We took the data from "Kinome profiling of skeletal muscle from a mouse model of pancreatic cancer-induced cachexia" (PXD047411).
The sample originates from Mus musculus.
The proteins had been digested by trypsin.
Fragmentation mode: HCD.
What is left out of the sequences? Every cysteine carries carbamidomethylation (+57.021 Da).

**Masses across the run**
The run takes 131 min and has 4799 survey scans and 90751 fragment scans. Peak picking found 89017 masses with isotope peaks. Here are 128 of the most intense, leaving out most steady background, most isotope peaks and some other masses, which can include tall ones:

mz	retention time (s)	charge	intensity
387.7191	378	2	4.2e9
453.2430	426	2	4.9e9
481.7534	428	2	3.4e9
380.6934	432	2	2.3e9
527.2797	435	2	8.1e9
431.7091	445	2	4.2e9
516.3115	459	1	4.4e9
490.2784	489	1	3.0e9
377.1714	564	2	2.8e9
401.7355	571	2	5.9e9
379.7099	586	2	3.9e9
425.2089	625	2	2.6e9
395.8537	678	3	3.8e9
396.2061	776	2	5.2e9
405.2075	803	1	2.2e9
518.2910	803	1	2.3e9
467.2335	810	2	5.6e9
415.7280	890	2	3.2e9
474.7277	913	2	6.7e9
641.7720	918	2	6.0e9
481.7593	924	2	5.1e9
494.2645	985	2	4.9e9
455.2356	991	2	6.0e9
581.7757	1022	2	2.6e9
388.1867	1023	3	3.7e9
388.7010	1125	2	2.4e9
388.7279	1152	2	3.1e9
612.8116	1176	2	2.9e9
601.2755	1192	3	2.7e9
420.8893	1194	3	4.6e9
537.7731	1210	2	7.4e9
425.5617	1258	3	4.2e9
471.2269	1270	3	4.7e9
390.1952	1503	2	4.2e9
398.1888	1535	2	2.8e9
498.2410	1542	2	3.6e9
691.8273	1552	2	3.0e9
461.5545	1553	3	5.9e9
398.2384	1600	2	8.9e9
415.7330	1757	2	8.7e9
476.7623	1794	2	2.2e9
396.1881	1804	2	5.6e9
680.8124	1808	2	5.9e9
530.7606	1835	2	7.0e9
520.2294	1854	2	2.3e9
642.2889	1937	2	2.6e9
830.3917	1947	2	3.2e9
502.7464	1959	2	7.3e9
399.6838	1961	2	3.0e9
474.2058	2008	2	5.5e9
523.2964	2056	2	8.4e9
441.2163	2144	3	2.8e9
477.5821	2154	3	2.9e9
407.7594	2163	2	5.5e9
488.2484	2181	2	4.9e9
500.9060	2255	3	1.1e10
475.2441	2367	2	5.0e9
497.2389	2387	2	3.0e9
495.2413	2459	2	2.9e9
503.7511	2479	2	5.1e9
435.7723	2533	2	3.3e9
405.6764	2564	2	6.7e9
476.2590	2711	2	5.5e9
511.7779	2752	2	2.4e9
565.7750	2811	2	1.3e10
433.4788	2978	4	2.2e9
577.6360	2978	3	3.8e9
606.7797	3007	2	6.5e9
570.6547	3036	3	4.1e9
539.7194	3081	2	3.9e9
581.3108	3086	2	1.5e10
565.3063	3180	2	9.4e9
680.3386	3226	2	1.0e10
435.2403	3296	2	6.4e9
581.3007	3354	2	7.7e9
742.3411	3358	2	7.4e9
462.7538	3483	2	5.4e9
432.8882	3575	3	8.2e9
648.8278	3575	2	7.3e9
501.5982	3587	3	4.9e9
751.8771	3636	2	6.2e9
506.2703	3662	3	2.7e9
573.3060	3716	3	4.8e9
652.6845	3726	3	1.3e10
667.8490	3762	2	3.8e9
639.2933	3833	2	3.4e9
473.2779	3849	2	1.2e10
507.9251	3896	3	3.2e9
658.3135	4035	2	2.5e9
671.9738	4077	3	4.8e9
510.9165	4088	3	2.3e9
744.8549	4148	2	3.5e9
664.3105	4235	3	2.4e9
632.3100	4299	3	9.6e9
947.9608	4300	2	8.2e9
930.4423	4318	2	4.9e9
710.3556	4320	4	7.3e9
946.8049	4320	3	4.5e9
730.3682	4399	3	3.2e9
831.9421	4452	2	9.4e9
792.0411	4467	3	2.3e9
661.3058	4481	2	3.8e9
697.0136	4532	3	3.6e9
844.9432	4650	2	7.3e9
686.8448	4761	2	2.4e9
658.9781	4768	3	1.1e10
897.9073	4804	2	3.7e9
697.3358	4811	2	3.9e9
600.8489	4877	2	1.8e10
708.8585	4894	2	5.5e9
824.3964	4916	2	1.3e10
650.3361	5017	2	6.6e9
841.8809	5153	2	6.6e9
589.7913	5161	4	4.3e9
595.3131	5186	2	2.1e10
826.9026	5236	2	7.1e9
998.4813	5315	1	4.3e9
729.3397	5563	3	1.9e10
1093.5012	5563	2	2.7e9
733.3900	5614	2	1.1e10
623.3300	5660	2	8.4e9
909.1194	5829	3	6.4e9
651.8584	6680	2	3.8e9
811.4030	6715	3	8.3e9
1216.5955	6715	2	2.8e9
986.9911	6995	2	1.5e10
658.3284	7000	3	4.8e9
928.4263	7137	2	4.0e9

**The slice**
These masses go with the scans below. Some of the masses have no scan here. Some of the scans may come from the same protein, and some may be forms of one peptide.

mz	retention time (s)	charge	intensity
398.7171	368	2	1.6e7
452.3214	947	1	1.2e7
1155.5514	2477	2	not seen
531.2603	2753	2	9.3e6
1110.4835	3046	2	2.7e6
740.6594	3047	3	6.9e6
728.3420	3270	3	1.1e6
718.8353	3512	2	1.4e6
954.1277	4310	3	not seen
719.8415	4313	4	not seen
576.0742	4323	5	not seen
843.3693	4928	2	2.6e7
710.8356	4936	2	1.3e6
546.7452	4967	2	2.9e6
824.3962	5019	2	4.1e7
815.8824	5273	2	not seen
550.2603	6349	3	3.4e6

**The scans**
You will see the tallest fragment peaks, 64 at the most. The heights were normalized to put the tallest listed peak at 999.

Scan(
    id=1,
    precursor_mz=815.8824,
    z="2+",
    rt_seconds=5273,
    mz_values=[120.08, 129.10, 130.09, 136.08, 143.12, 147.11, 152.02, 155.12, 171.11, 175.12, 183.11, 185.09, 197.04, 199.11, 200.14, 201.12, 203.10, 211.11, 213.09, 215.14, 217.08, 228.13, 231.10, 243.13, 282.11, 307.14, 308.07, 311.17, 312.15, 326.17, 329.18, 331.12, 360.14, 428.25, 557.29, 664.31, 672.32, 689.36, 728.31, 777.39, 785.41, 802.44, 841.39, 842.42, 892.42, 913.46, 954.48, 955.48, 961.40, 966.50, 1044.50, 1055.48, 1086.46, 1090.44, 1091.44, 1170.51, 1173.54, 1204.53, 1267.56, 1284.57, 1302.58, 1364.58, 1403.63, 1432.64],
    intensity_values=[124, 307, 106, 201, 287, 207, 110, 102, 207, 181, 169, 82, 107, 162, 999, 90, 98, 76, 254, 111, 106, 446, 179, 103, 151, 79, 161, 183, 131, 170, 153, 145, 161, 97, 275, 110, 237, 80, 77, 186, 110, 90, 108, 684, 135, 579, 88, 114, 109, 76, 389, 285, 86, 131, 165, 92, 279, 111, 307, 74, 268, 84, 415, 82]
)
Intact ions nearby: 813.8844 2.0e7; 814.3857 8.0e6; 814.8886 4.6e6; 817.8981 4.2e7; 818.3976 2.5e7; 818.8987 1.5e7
Possible peptides: no confident match

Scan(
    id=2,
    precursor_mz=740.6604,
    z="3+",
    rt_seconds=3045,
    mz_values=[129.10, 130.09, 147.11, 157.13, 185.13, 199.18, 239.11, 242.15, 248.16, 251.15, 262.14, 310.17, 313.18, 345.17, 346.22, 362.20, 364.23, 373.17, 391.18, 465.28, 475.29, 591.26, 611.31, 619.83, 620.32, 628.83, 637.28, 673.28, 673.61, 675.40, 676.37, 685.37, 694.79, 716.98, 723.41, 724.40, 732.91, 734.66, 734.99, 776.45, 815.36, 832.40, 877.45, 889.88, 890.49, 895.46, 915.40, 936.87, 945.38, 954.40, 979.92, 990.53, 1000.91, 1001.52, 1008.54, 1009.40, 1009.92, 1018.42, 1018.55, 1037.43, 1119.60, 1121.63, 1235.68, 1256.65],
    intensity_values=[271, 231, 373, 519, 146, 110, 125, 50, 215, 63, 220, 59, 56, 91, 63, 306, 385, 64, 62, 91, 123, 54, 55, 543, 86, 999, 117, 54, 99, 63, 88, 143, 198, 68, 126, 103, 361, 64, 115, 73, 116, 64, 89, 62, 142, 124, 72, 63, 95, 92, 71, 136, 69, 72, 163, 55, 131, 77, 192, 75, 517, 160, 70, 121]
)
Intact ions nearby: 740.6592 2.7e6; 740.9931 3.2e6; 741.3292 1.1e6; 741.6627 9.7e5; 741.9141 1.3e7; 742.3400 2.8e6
Possible peptides:
1) ALQEAHQQTLDDLQAEEDK, carrying a calcium ion in place of two protons (+37.947 Da) at an undetermined site, probability 40%
2) something else, probability 60%
Peak annotations: 129.10 -> y1-H2O+, 130.09 -> y1-NH3+, 147.11 -> y1+, 157.13 -> a2+, 185.13 -> b2+, 262.14 -> y2+, 313.18 -> b3+, 373.17 -> y3-H2O+, 391.18 -> y3+, 591.26 -> y5+, 694.79 -> b12++, 716.98 -> y18+++, 734.66 -> parent-H2O+++, 734.99 -> parent-NH3+++, 815.36 -> b14++, 832.40 -> y7+, 889.88 -> y15++, 915.40 -> b16++, 945.38 -> y16-H2O++, 954.40 -> y16++, 979.92 -> b17++, 1009.92 -> y17-NH3++, 1018.42 -> y17++, 1037.43 -> b18++

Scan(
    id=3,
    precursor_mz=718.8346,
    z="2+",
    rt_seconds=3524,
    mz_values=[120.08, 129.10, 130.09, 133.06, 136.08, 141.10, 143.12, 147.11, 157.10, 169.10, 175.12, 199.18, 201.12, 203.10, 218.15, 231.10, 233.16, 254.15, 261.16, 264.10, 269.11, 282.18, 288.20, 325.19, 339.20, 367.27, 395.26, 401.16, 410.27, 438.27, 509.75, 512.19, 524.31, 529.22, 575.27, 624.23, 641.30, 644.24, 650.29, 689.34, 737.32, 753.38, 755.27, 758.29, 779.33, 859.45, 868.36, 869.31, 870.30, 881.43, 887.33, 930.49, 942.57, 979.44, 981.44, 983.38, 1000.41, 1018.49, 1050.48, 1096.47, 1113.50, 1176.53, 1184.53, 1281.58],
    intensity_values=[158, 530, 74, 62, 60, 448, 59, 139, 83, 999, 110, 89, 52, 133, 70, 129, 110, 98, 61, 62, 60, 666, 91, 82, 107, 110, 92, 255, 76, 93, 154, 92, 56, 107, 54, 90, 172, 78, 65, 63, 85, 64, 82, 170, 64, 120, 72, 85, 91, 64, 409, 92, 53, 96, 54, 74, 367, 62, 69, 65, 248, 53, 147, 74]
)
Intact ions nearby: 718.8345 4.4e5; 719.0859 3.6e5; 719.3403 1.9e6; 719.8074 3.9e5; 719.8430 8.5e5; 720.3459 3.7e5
Possible peptides:
1) TEEM(ox)AGLDENIAK, probability 80%
2) something else, probability 20%
Peak annotations: 129.10 -> y1-H2O+, 130.09 -> y1-NH3+, 147.11 -> y1+, 201.12 -> y2-NH3+, 203.10 -> a2+, 218.15 -> y2+, 231.10 -> b2+, 689.34 -> y6+, 859.45 -> y8+, 930.49 -> y9+

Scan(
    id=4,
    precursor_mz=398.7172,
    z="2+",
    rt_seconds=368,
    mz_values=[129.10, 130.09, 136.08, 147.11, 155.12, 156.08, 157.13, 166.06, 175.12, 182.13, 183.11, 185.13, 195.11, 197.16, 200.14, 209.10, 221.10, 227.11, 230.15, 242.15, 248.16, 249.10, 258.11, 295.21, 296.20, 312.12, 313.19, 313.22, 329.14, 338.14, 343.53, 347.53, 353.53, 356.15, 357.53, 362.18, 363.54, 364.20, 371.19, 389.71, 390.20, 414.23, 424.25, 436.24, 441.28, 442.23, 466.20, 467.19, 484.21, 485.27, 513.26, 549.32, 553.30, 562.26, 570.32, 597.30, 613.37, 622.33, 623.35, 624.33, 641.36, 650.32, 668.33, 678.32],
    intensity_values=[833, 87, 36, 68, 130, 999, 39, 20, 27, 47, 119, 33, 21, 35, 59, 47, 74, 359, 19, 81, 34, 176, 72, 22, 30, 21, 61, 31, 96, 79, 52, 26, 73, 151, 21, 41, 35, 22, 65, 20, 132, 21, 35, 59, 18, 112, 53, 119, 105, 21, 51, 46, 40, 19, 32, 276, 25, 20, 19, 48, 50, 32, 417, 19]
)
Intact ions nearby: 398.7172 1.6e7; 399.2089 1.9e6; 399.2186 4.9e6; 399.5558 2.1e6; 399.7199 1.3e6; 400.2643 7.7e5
Possible peptides:
1) KALQEAH, probability 99%
Peak annotations: 156.08 -> y1+, 157.13 -> internal-AL-CO, 182.13 -> b2-H2O+, 183.11 -> b2-NH3+, 185.13 -> internal-AL, 200.14 -> b2+, 209.10 -> y2-H2O+, 227.11 -> y2+, 242.15 -> internal-LQ, 258.11 -> internal-QE, 295.21 -> b3-H2O+, 296.20 -> b3-NH3+, 313.19 -> internal-ALQ, 313.22 -> b3+, 329.14 -> internal-QEA, 338.14 -> y3-H2O+, 356.15 -> y3+, 371.19 -> internal-LQE, 389.71 -> parent-H2O++, 390.20 -> parent-NH3++, 424.25 -> b4-NH3+, 441.28 -> b4+, 442.23 -> internal-ALQE, 466.20 -> y4-H2O+, 467.19 -> y4-NH3+, 484.21 -> y4+, 553.30 -> b5-NH3+, 570.32 -> b5+, 597.30 -> y5+, 613.37 -> a6+, 623.35 -> b6-H2O+, 624.33 -> b6-NH3+, 641.36 -> b6+, 650.32 -> y6-H2O+, 668.33 -> y6+

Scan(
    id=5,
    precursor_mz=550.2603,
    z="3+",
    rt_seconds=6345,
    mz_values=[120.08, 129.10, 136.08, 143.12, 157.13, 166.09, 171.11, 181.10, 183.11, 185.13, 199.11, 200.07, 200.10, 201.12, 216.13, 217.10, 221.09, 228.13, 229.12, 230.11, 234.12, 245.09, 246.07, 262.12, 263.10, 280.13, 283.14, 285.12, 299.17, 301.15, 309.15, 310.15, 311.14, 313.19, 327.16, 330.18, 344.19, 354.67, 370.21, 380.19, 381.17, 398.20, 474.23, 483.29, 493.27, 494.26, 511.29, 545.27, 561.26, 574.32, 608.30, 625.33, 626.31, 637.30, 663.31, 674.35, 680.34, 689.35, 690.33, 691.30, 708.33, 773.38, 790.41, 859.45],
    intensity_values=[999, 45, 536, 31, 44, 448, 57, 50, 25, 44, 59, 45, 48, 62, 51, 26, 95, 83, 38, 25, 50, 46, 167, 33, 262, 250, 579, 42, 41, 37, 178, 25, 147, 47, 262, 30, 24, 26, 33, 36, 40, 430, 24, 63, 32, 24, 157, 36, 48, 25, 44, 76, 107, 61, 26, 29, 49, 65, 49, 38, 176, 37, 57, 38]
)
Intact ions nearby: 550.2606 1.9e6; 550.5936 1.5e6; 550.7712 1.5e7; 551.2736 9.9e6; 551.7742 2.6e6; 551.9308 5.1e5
Possible peptides:
1) N(deam)LTEEMAGLDENIAK, probability 25%
2) something else, probability 75%
Peak annotations: 129.10 -> y1-H2O+, 201.12 -> a2+, 229.12 -> b2+, 574.32 -> y5+, 689.35 -> y6+, 859.45 -> y8+

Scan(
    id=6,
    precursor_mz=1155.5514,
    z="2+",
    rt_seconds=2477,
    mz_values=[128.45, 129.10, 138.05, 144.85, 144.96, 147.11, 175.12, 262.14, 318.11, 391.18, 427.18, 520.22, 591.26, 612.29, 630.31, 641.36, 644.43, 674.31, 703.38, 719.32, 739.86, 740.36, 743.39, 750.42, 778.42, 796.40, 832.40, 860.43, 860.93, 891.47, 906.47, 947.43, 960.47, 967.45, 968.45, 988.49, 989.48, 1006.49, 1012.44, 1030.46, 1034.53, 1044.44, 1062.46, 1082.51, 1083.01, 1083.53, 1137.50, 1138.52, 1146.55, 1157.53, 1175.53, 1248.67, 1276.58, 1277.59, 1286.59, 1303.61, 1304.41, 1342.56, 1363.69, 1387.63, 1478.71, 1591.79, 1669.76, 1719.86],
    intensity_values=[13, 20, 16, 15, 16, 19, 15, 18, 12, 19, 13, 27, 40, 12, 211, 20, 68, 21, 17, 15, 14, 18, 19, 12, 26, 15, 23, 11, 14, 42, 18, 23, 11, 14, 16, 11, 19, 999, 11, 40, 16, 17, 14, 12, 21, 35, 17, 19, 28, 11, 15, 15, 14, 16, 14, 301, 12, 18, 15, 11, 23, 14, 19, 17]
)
Possible peptides:
1) KALQEAHQQTLDDLQAEEDK, probability 90%
Peak annotations: 129.10 -> y1-H2O+, 147.11 -> y1+, 262.14 -> y2+, 391.18 -> y3+, 520.22 -> y4+, 591.26 -> y5+, 641.36 -> b6+, 719.32 -> y6+, 739.86 -> b13++, 740.36 -> b13++ isotope, 750.42 -> a7+, 778.42 -> b7+, 796.40 -> b14++, 832.40 -> y7+, 860.43 -> b15++, 860.93 -> b15++ isotope, 906.47 -> b8+, 947.43 -> y8+, 960.47 -> b17++, 1034.53 -> b9+, 1044.44 -> y9-H2O+, 1062.46 -> y9+, 1082.51 -> b19++, 1083.01 -> y19-NH3++, 1146.55 -> parent-H2O++, 1157.53 -> y10-H2O+, 1175.53 -> y10+, 1248.67 -> b11+, 1276.58 -> y11+, 1277.59 -> y11+ isotope, 1363.69 -> b12+, 1387.63 -> y12-NH3+, 1478.71 -> b13+, 1591.79 -> b14+, 1669.76 -> y14+, 1719.86 -> b15+

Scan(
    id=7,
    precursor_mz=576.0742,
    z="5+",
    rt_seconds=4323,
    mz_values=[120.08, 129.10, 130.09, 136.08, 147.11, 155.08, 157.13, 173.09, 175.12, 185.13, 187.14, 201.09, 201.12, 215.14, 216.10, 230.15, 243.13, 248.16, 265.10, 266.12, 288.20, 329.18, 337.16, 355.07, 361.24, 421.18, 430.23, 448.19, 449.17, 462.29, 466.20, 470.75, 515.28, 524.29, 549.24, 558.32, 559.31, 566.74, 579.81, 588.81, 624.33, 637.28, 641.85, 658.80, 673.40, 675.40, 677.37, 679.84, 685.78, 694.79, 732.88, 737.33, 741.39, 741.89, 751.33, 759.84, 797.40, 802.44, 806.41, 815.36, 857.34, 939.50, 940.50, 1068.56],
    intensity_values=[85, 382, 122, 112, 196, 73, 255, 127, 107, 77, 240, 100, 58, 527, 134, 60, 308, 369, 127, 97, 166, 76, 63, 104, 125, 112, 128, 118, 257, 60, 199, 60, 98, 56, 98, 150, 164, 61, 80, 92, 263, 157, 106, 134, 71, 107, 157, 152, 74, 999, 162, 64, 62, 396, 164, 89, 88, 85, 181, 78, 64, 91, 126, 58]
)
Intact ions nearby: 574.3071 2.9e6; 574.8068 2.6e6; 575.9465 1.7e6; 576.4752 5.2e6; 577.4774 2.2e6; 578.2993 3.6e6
Possible peptides:
1) ALQEAHQQTLDDLQAEEDKVNTLTK plus a calcium ion in place of two protons (+37.947 Da), site not determined, probability 90%
Peak annotations: 129.10 -> y1-H2O+, 130.09 -> y1-NH3+, 147.11 -> y1+, 157.13 -> a2+, 185.13 -> b2+, 230.15 -> y2-H2O+, 248.16 -> y2+, 329.18 -> internal-NTL, 337.16 -> internal-AHQ, 361.24 -> y3+, 430.23 -> internal-NTLT, 462.29 -> y4+, 515.28 -> y9-H2O++, 524.29 -> y9++, 558.32 -> y5-H2O+, 559.31 -> y5-NH3+, 579.81 -> y10-H2O++, 588.81 -> y10++, 624.33 -> y11++, 637.28 -> b11++, 675.40 -> y6+, 679.84 -> y12-NH3++, 685.78 -> b12-H2O++, 694.79 -> b12++, 751.33 -> b13++, 815.36 -> b14++

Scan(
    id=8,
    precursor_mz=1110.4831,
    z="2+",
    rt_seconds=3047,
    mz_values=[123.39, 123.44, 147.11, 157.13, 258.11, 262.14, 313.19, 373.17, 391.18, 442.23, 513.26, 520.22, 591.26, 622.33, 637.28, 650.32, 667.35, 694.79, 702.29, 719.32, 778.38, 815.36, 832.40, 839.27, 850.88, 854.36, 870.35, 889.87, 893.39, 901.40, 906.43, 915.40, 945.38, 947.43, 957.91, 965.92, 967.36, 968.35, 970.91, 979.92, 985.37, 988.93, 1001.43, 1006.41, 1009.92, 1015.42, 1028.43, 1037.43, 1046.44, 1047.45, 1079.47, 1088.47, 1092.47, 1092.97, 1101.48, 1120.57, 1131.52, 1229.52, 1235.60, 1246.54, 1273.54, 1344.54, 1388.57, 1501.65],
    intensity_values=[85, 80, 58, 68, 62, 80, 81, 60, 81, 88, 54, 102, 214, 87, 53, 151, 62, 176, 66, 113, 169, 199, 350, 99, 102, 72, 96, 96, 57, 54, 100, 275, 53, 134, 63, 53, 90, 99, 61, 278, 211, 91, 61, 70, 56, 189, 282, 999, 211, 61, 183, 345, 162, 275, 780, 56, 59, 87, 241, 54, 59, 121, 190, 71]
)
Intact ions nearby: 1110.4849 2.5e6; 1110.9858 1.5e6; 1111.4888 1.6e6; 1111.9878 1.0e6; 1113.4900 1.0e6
Compared with scan 7, the neutral mass is about 656.38 Da lighter. The peaks in common include scan 7's b12++, b14++ and y1+.
Possible peptides:
1) ALQEAHQQTLDDLQAEEDK + a calcium ion in place of two protons (+37.947 Da) (site open), probability 90%
Peak annotations: 147.11 -> y1+, 157.13 -> a2+, 258.11 -> internal-QE, 262.14 -> y2+, 313.19 -> b3+, 373.17 -> y3-H2O+, 391.18 -> y3+, 442.23 -> b4+, 513.26 -> b5+, 520.22 -> y4+, 591.26 -> y5+, 622.33 -> a6+, 650.32 -> b6+, 694.79 -> b12++, 702.29 -> y6-NH3+, 719.32 -> y6+, 778.38 -> b7+, 815.36 -> b14++, 832.40 -> y7+, 850.88 -> b15++, 854.36 -> y14++, 889.87 -> y15++, 906.43 -> b8+, 915.40 -> b16++, 967.36 -> y8-H2O+, 968.35 -> y8-NH3+, 970.91 -> b17-H2O++, 979.92 -> b17++, 985.37 -> y8+, 1009.92 -> y17-NH3++, 1028.43 -> b18-H2O++, 1037.43 -> b18++, 1101.48 -> parent-H2O++, 1120.57 -> b10+, 1235.60 -> b11+, 1388.57 -> b12+, 1501.65 -> b13+

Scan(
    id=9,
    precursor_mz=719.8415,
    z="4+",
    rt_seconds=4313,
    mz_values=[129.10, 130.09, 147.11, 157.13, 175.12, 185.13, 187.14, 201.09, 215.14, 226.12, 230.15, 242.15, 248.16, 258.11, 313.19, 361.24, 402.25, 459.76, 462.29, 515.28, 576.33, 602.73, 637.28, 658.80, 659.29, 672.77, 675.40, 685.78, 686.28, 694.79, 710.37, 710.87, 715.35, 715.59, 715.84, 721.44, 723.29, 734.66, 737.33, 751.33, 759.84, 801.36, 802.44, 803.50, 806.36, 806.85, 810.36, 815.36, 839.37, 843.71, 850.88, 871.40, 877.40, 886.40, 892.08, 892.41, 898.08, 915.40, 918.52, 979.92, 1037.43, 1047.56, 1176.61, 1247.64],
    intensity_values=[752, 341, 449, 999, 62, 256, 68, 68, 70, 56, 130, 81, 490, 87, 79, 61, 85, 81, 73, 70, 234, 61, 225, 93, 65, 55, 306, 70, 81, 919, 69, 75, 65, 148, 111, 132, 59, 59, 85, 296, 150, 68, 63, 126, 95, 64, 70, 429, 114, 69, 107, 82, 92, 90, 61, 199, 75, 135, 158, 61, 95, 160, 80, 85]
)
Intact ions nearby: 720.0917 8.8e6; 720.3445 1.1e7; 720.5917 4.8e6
The same neutral mass as scan 7, at another charge and at about the same time. A modification may sit on another residue here, which would move the fragments between the two sites. Shared peaks include scan 7's b12++, b13++, b14++, y1+, y2+, y3+, y4+ and y6+.
Possible peptides:
1) ALQEAHQQTLDDLQAEEDKVNTLTK + a calcium ion in place of two protons (+37.947 Da) (site open), probability 90%
Peak annotations: 129.10 -> y1-H2O+, 130.09 -> y1-NH3+, 147.11 -> y1+, 157.13 -> a2+, 185.13 -> b2+, 187.14 -> internal-TL-CO, 201.09 -> internal-EA, 215.14 -> internal-TL, 230.15 -> y2-H2O+, 242.15 -> internal-LQ, 248.16 -> y2+, 258.11 -> internal-QE, 313.19 -> b3+, 361.24 -> y3+, 402.25 -> y7++, 459.76 -> y8++, 462.29 -> y4+, 515.28 -> y9-H2O++, 576.33 -> y5+, 637.28 -> b11++, 675.40 -> y6+, 685.78 -> b12-H2O++, 686.28 -> b12-NH3++, 694.79 -> b12++, 715.59 -> parent-NH3++++, 715.84 -> parent-NH3++++ isotope, 734.66 -> b19+++, 751.33 -> b13++, 803.50 -> y7+, 806.36 -> b14-H2O++, 806.85 -> b14-NH3++, 815.36 -> b14++, 839.37 -> b22+++, 850.88 -> b15++, 898.08 -> y23+++, 915.40 -> b16++, 918.52 -> y8+, 979.92 -> b17++, 1037.43 -> b18++, 1047.56 -> y9+, 1176.61 -> y10+, 1247.64 -> y11+

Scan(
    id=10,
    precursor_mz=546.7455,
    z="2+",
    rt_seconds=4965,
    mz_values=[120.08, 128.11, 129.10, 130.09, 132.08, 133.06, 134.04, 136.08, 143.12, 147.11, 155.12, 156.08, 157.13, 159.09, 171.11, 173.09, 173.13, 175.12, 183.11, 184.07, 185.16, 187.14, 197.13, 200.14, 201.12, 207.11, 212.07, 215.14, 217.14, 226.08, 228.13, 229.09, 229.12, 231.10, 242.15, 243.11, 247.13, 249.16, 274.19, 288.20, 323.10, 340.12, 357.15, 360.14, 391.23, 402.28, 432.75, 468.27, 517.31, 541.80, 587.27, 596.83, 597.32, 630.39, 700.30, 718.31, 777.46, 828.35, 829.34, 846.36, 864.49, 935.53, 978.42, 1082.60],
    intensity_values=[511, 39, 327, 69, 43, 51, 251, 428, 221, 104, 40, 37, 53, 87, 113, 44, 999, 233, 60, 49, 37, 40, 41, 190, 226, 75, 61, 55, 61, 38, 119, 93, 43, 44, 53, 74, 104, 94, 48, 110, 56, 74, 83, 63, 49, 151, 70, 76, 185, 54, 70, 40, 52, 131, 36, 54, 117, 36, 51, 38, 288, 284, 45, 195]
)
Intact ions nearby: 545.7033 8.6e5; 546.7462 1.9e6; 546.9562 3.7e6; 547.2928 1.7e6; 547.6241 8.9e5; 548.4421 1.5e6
Possible peptides:
1) NLTEEMAGLD, probability 80%
2) something else, probability 20%
Peak annotations: 134.04 -> y1+, 200.14 -> a2+, 228.13 -> b2+, 229.12 -> y2-H2O+, 247.13 -> y2+, 587.27 -> b5+, 700.30 -> b6-H2O+, 718.31 -> b6+, 828.35 -> b8-H2O+, 829.34 -> b8-NH3+, 846.36 -> b8+

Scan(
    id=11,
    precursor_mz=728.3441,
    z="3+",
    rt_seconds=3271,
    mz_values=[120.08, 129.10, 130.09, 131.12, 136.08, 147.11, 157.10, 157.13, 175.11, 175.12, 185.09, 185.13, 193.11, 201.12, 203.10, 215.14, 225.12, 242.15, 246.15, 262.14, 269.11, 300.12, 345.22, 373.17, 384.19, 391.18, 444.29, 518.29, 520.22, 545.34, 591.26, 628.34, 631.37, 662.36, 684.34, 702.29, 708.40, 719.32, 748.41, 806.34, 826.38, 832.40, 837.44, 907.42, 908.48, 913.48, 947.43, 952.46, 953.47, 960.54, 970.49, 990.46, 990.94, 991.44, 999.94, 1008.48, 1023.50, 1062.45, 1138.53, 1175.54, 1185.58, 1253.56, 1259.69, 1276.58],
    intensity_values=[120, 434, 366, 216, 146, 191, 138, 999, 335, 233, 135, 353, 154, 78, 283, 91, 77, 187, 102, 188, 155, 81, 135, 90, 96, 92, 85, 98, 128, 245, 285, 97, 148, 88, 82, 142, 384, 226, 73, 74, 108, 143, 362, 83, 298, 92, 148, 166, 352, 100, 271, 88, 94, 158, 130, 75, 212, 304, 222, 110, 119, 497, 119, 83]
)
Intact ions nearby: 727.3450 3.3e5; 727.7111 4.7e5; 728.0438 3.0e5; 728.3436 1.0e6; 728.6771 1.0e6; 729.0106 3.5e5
Possible peptides:
1) ALQ(deam)EAHQQTLDDLQAEEDK, probability 40%
2) ALQEAHQ(deam)QTLDDLQAEEDK, probability 30%
3) ALQEAHQQ(deam)TLDDLQAEEDK, probability 15%
Peak annotations (first sequence): 129.10 -> y1-H2O+, 130.09 -> y1-NH3+, 147.11 -> y1+, 157.13 -> a2+, 185.13 -> b2+, 262.14 -> y2+, 373.17 -> y3-H2O+, 391.18 -> y3+, 520.22 -> y4+, 591.26 -> y5+, 702.29 -> y6-NH3+, 719.32 -> y6+, 826.38 -> y14-H2O++, 832.40 -> y7+, 907.42 -> b8+, 947.43 -> y8+, 990.46 -> b9-H2O+, 990.94 -> y17-H2O++, 991.44 -> b9-NH3+, 999.94 -> y17++, 1008.48 -> b9+, 1062.45 -> y9+, 1175.54 -> y10+, 1276.58 -> y11+

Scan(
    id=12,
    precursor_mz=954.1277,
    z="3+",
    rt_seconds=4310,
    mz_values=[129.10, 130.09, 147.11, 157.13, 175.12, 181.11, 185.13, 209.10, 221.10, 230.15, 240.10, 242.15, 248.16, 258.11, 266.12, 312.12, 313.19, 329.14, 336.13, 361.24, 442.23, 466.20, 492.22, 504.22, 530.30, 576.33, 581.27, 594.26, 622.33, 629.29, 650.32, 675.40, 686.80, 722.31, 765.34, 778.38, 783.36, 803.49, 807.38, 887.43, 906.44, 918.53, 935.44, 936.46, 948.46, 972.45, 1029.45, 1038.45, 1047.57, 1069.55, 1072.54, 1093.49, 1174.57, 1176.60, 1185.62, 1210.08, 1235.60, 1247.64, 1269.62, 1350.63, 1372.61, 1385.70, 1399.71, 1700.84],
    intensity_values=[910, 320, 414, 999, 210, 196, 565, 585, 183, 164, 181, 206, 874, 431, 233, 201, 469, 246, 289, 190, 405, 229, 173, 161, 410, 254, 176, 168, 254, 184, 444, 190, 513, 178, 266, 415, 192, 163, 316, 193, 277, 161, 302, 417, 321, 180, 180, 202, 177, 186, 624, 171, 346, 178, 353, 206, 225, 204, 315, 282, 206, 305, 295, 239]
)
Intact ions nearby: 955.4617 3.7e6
Possible peptides: no confident match

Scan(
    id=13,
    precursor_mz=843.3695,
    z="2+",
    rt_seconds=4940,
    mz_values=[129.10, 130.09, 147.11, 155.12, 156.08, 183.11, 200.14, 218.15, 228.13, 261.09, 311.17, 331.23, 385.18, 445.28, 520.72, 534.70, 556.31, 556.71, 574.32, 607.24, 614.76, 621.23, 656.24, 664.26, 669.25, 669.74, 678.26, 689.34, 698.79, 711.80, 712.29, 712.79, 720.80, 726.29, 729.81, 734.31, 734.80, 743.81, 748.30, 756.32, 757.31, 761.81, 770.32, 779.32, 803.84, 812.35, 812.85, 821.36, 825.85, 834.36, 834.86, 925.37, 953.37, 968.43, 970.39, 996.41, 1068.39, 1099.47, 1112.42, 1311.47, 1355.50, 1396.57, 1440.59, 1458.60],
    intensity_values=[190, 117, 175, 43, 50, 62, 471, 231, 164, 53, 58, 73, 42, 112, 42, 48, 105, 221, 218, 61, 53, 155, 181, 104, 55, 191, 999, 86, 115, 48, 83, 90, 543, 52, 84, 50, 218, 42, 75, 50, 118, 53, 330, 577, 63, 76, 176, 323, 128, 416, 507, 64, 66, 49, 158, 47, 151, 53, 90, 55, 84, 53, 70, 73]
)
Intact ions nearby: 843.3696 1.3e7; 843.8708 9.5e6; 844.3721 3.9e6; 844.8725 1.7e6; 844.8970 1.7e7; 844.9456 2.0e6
Possible peptides: not identified

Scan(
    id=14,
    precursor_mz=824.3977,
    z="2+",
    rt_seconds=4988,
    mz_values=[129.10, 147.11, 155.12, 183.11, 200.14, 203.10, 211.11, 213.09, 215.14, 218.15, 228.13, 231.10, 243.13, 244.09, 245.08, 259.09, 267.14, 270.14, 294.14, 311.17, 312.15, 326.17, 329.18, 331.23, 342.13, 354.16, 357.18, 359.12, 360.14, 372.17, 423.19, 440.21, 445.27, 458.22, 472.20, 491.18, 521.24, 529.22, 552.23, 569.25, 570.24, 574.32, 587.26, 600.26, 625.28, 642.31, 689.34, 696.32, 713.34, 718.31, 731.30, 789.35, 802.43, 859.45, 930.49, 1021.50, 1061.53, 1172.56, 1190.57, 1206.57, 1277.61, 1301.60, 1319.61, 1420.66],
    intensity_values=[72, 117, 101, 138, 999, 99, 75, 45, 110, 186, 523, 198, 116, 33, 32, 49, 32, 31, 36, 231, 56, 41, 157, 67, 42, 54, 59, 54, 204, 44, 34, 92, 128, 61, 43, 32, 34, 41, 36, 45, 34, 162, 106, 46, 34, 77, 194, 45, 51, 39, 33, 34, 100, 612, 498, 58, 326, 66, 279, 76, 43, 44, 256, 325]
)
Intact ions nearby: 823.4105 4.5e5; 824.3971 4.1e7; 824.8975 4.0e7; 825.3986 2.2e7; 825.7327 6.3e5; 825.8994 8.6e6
Possible peptides:
1) NLTEEMAGLDENIAK, probability 99%
Peak annotations: 129.10 -> y1-H2O+, 147.11 -> y1+, 200.14 -> a2+, 203.10 -> internal-TE-CO, 211.11 -> b2-NH3+, 213.09 -> internal-TE-H2O, 215.14 -> internal-LT, 218.15 -> y2+, 228.13 -> b2+, 231.10 -> internal-TE, 244.09 -> internal-EN, 245.08 -> internal-DE, 259.09 -> internal-EE, 311.17 -> b3-H2O+, 312.15 -> b3-NH3+, 329.18 -> b3+, 331.23 -> y3+, 342.13 -> internal-TEE-H2O, 357.18 -> internal-ENI, 359.12 -> internal-DEN, 360.14 -> internal-TEE, 440.21 -> b4-H2O+, 445.27 -> y4+, 458.22 -> b4+, 472.20 -> internal-LDEN, 491.18 -> internal-TEEM, 569.25 -> b5-H2O+, 570.24 -> b5-NH3+, 574.32 -> y5+, 587.26 -> b5+, 689.34 -> y6+, 718.31 -> b6+, 789.35 -> b7+, 802.43 -> y7+, 859.45 -> y8+, 930.49 -> y9+, 1061.53 -> y10+, 1172.56 -> y11-H2O+, 1190.57 -> y11+, 1301.60 -> y12-H2O+, 1319.61 -> y12+, 1420.66 -> y13+

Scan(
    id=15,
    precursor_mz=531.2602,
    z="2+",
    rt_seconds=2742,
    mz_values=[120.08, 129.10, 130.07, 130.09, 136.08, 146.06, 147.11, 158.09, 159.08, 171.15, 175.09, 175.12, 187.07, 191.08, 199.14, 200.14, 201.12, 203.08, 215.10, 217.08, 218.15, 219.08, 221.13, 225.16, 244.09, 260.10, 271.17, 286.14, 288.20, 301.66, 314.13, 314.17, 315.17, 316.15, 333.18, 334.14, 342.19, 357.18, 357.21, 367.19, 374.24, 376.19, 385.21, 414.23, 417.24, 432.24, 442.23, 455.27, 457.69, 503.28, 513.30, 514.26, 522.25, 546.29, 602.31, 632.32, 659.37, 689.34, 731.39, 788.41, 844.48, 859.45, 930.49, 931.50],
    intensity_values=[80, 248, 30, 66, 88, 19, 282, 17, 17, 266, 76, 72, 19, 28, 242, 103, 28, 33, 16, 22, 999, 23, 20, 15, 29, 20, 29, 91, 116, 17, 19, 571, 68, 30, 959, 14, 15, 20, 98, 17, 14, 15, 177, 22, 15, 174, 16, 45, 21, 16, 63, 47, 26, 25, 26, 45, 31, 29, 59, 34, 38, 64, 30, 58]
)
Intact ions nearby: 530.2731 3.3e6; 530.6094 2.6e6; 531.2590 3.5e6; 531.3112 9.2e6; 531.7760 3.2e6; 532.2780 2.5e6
Against scan 14, the neutral mass is about 586.27 Da lighter. The peaks in common include scan 14's y1+, y2+, y6+, y8+ and y9+.
Possible peptides:
1) MAGLDENIAK, probability 90%
Peak annotations: 129.10 -> y1-H2O+, 130.09 -> y1-NH3+, 147.11 -> y1+, 175.09 -> a2+, 200.14 -> y2-H2O+, 201.12 -> y2-NH3+, 203.08 -> b2+, 218.15 -> y2+, 260.10 -> b3+, 286.14 -> internal-GLD, 357.18 -> internal-ENI, 689.34 -> y6+, 859.45 -> y8+, 930.49 -> y9+

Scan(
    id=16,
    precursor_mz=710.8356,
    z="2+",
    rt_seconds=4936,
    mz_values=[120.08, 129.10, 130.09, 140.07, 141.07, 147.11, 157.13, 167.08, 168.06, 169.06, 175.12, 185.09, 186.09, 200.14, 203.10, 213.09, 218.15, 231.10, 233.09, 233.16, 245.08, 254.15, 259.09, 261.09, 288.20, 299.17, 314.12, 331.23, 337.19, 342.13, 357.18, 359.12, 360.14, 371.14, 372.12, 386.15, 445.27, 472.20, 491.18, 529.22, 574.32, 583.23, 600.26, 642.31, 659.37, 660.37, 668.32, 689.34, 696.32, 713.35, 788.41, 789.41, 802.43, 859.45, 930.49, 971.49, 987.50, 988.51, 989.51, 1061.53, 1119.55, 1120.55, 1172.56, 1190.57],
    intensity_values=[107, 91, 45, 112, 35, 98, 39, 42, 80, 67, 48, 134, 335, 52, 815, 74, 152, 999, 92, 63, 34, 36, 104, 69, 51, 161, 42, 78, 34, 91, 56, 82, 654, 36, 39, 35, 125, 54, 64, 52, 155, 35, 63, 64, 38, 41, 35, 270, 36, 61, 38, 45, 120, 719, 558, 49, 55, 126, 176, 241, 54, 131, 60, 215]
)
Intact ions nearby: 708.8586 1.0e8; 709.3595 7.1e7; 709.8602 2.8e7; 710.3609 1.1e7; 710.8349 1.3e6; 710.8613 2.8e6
Against scan 14, this peptide measures about 227.12 Da lighter. Recurring here: scan 14's y4+, y5+, y6+, y7+, y8+, y9+, y10+ and y11+. Moved by the same mass: scan 14's b4+ to 231.10 (b2+ here), b5+ to 360.14 (b3+ here), b6+ to 491.18 (b4+ here).
Possible peptides:
1) TEEMAGLDENIAK, probability 99%
Peak annotations: 129.10 -> y1-H2O+, 130.09 -> y1-NH3+, 147.11 -> y1+, 200.14 -> y2-H2O+, 203.10 -> a2+, 213.09 -> b2-H2O+, 218.15 -> y2+, 231.10 -> b2+, 233.09 -> internal-EM-CO, 245.08 -> internal-DE, 259.09 -> internal-EE, 261.09 -> internal-EM, 299.17 -> internal-NIA, 331.23 -> y3+, 342.13 -> b3-H2O+, 357.18 -> internal-ENI, 359.12 -> internal-DEN, 360.14 -> b3+, 445.27 -> y4+, 472.20 -> internal-LDEN, 491.18 -> b4+, 574.32 -> y5+, 689.34 -> y6+, 802.43 -> y7+, 859.45 -> y8+, 930.49 -> y9+, 1061.53 -> y10+, 1172.56 -> y11-H2O+, 1190.57 -> y11+

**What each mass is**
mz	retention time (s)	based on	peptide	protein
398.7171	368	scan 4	KALQEAH	Myh4 (or a close relative)
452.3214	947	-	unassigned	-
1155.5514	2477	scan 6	KALQEAHQQTLDDLQAEEDK	Myh4 (or a close relative)
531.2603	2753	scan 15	MAGLDENIAK	Myh4 (or a close relative)
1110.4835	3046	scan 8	ALQEAHQQTLDDLQAEEDK + a calcium ion in place of two protons (+37.947 Da) (site open)	Myh4 (or a close relative)
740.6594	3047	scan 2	ALQEAHQQTLDDLQAEEDK and a calcium ion in place of two protons (+37.947 Da), position not fixed by the fragments (only a guess)	Myh4 (or a close relative), if the peptide is right
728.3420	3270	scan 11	ALQ(deam)EAHQQTLDDLQAEEDK (site uncertain)	Myh4 (or a close relative)
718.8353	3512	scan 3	TEEM(ox)AGLDENIAK (uncertain)	Myh4 (or a close relative), if the peptide is right
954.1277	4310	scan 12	unassigned	-
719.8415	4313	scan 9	ALQEAHQQTLDDLQAEEDKVNTLTK + a calcium ion in place of two protons (+37.947 Da) (site open)	Myh4 (or a close relative)
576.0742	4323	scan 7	ALQEAHQQTLDDLQAEEDKVNTLTK + a calcium ion in place of two protons (+37.947 Da) (site open)	Myh4 (or a close relative)
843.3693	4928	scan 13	unassigned	-
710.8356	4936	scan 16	TEEMAGLDENIAK	Myh4 (or a close relative)
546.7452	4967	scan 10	NLTEEMAGLD (uncertain)	Myh4 (or a close relative), if the peptide is right
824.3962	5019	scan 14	NLTEEMAGLDENIAK	Myh4 (or a close relative)
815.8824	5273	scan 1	unassigned	-
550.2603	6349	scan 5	N(deam)LTEEMAGLDENIAK (only a guess)	Myh4 (or a close relative), if the peptide is right

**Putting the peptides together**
- Scans 4, 6, 7, 8, 9, 11, 14, 15 and 16: 7 peptides of Myosin-4 (Myh4, Q5SX39). These scans cover residues 981-995 and 1001-1026 of its 1939 residues. Each could also come from a close relative. Scans 2, 3, 5 and 10 may belong here too.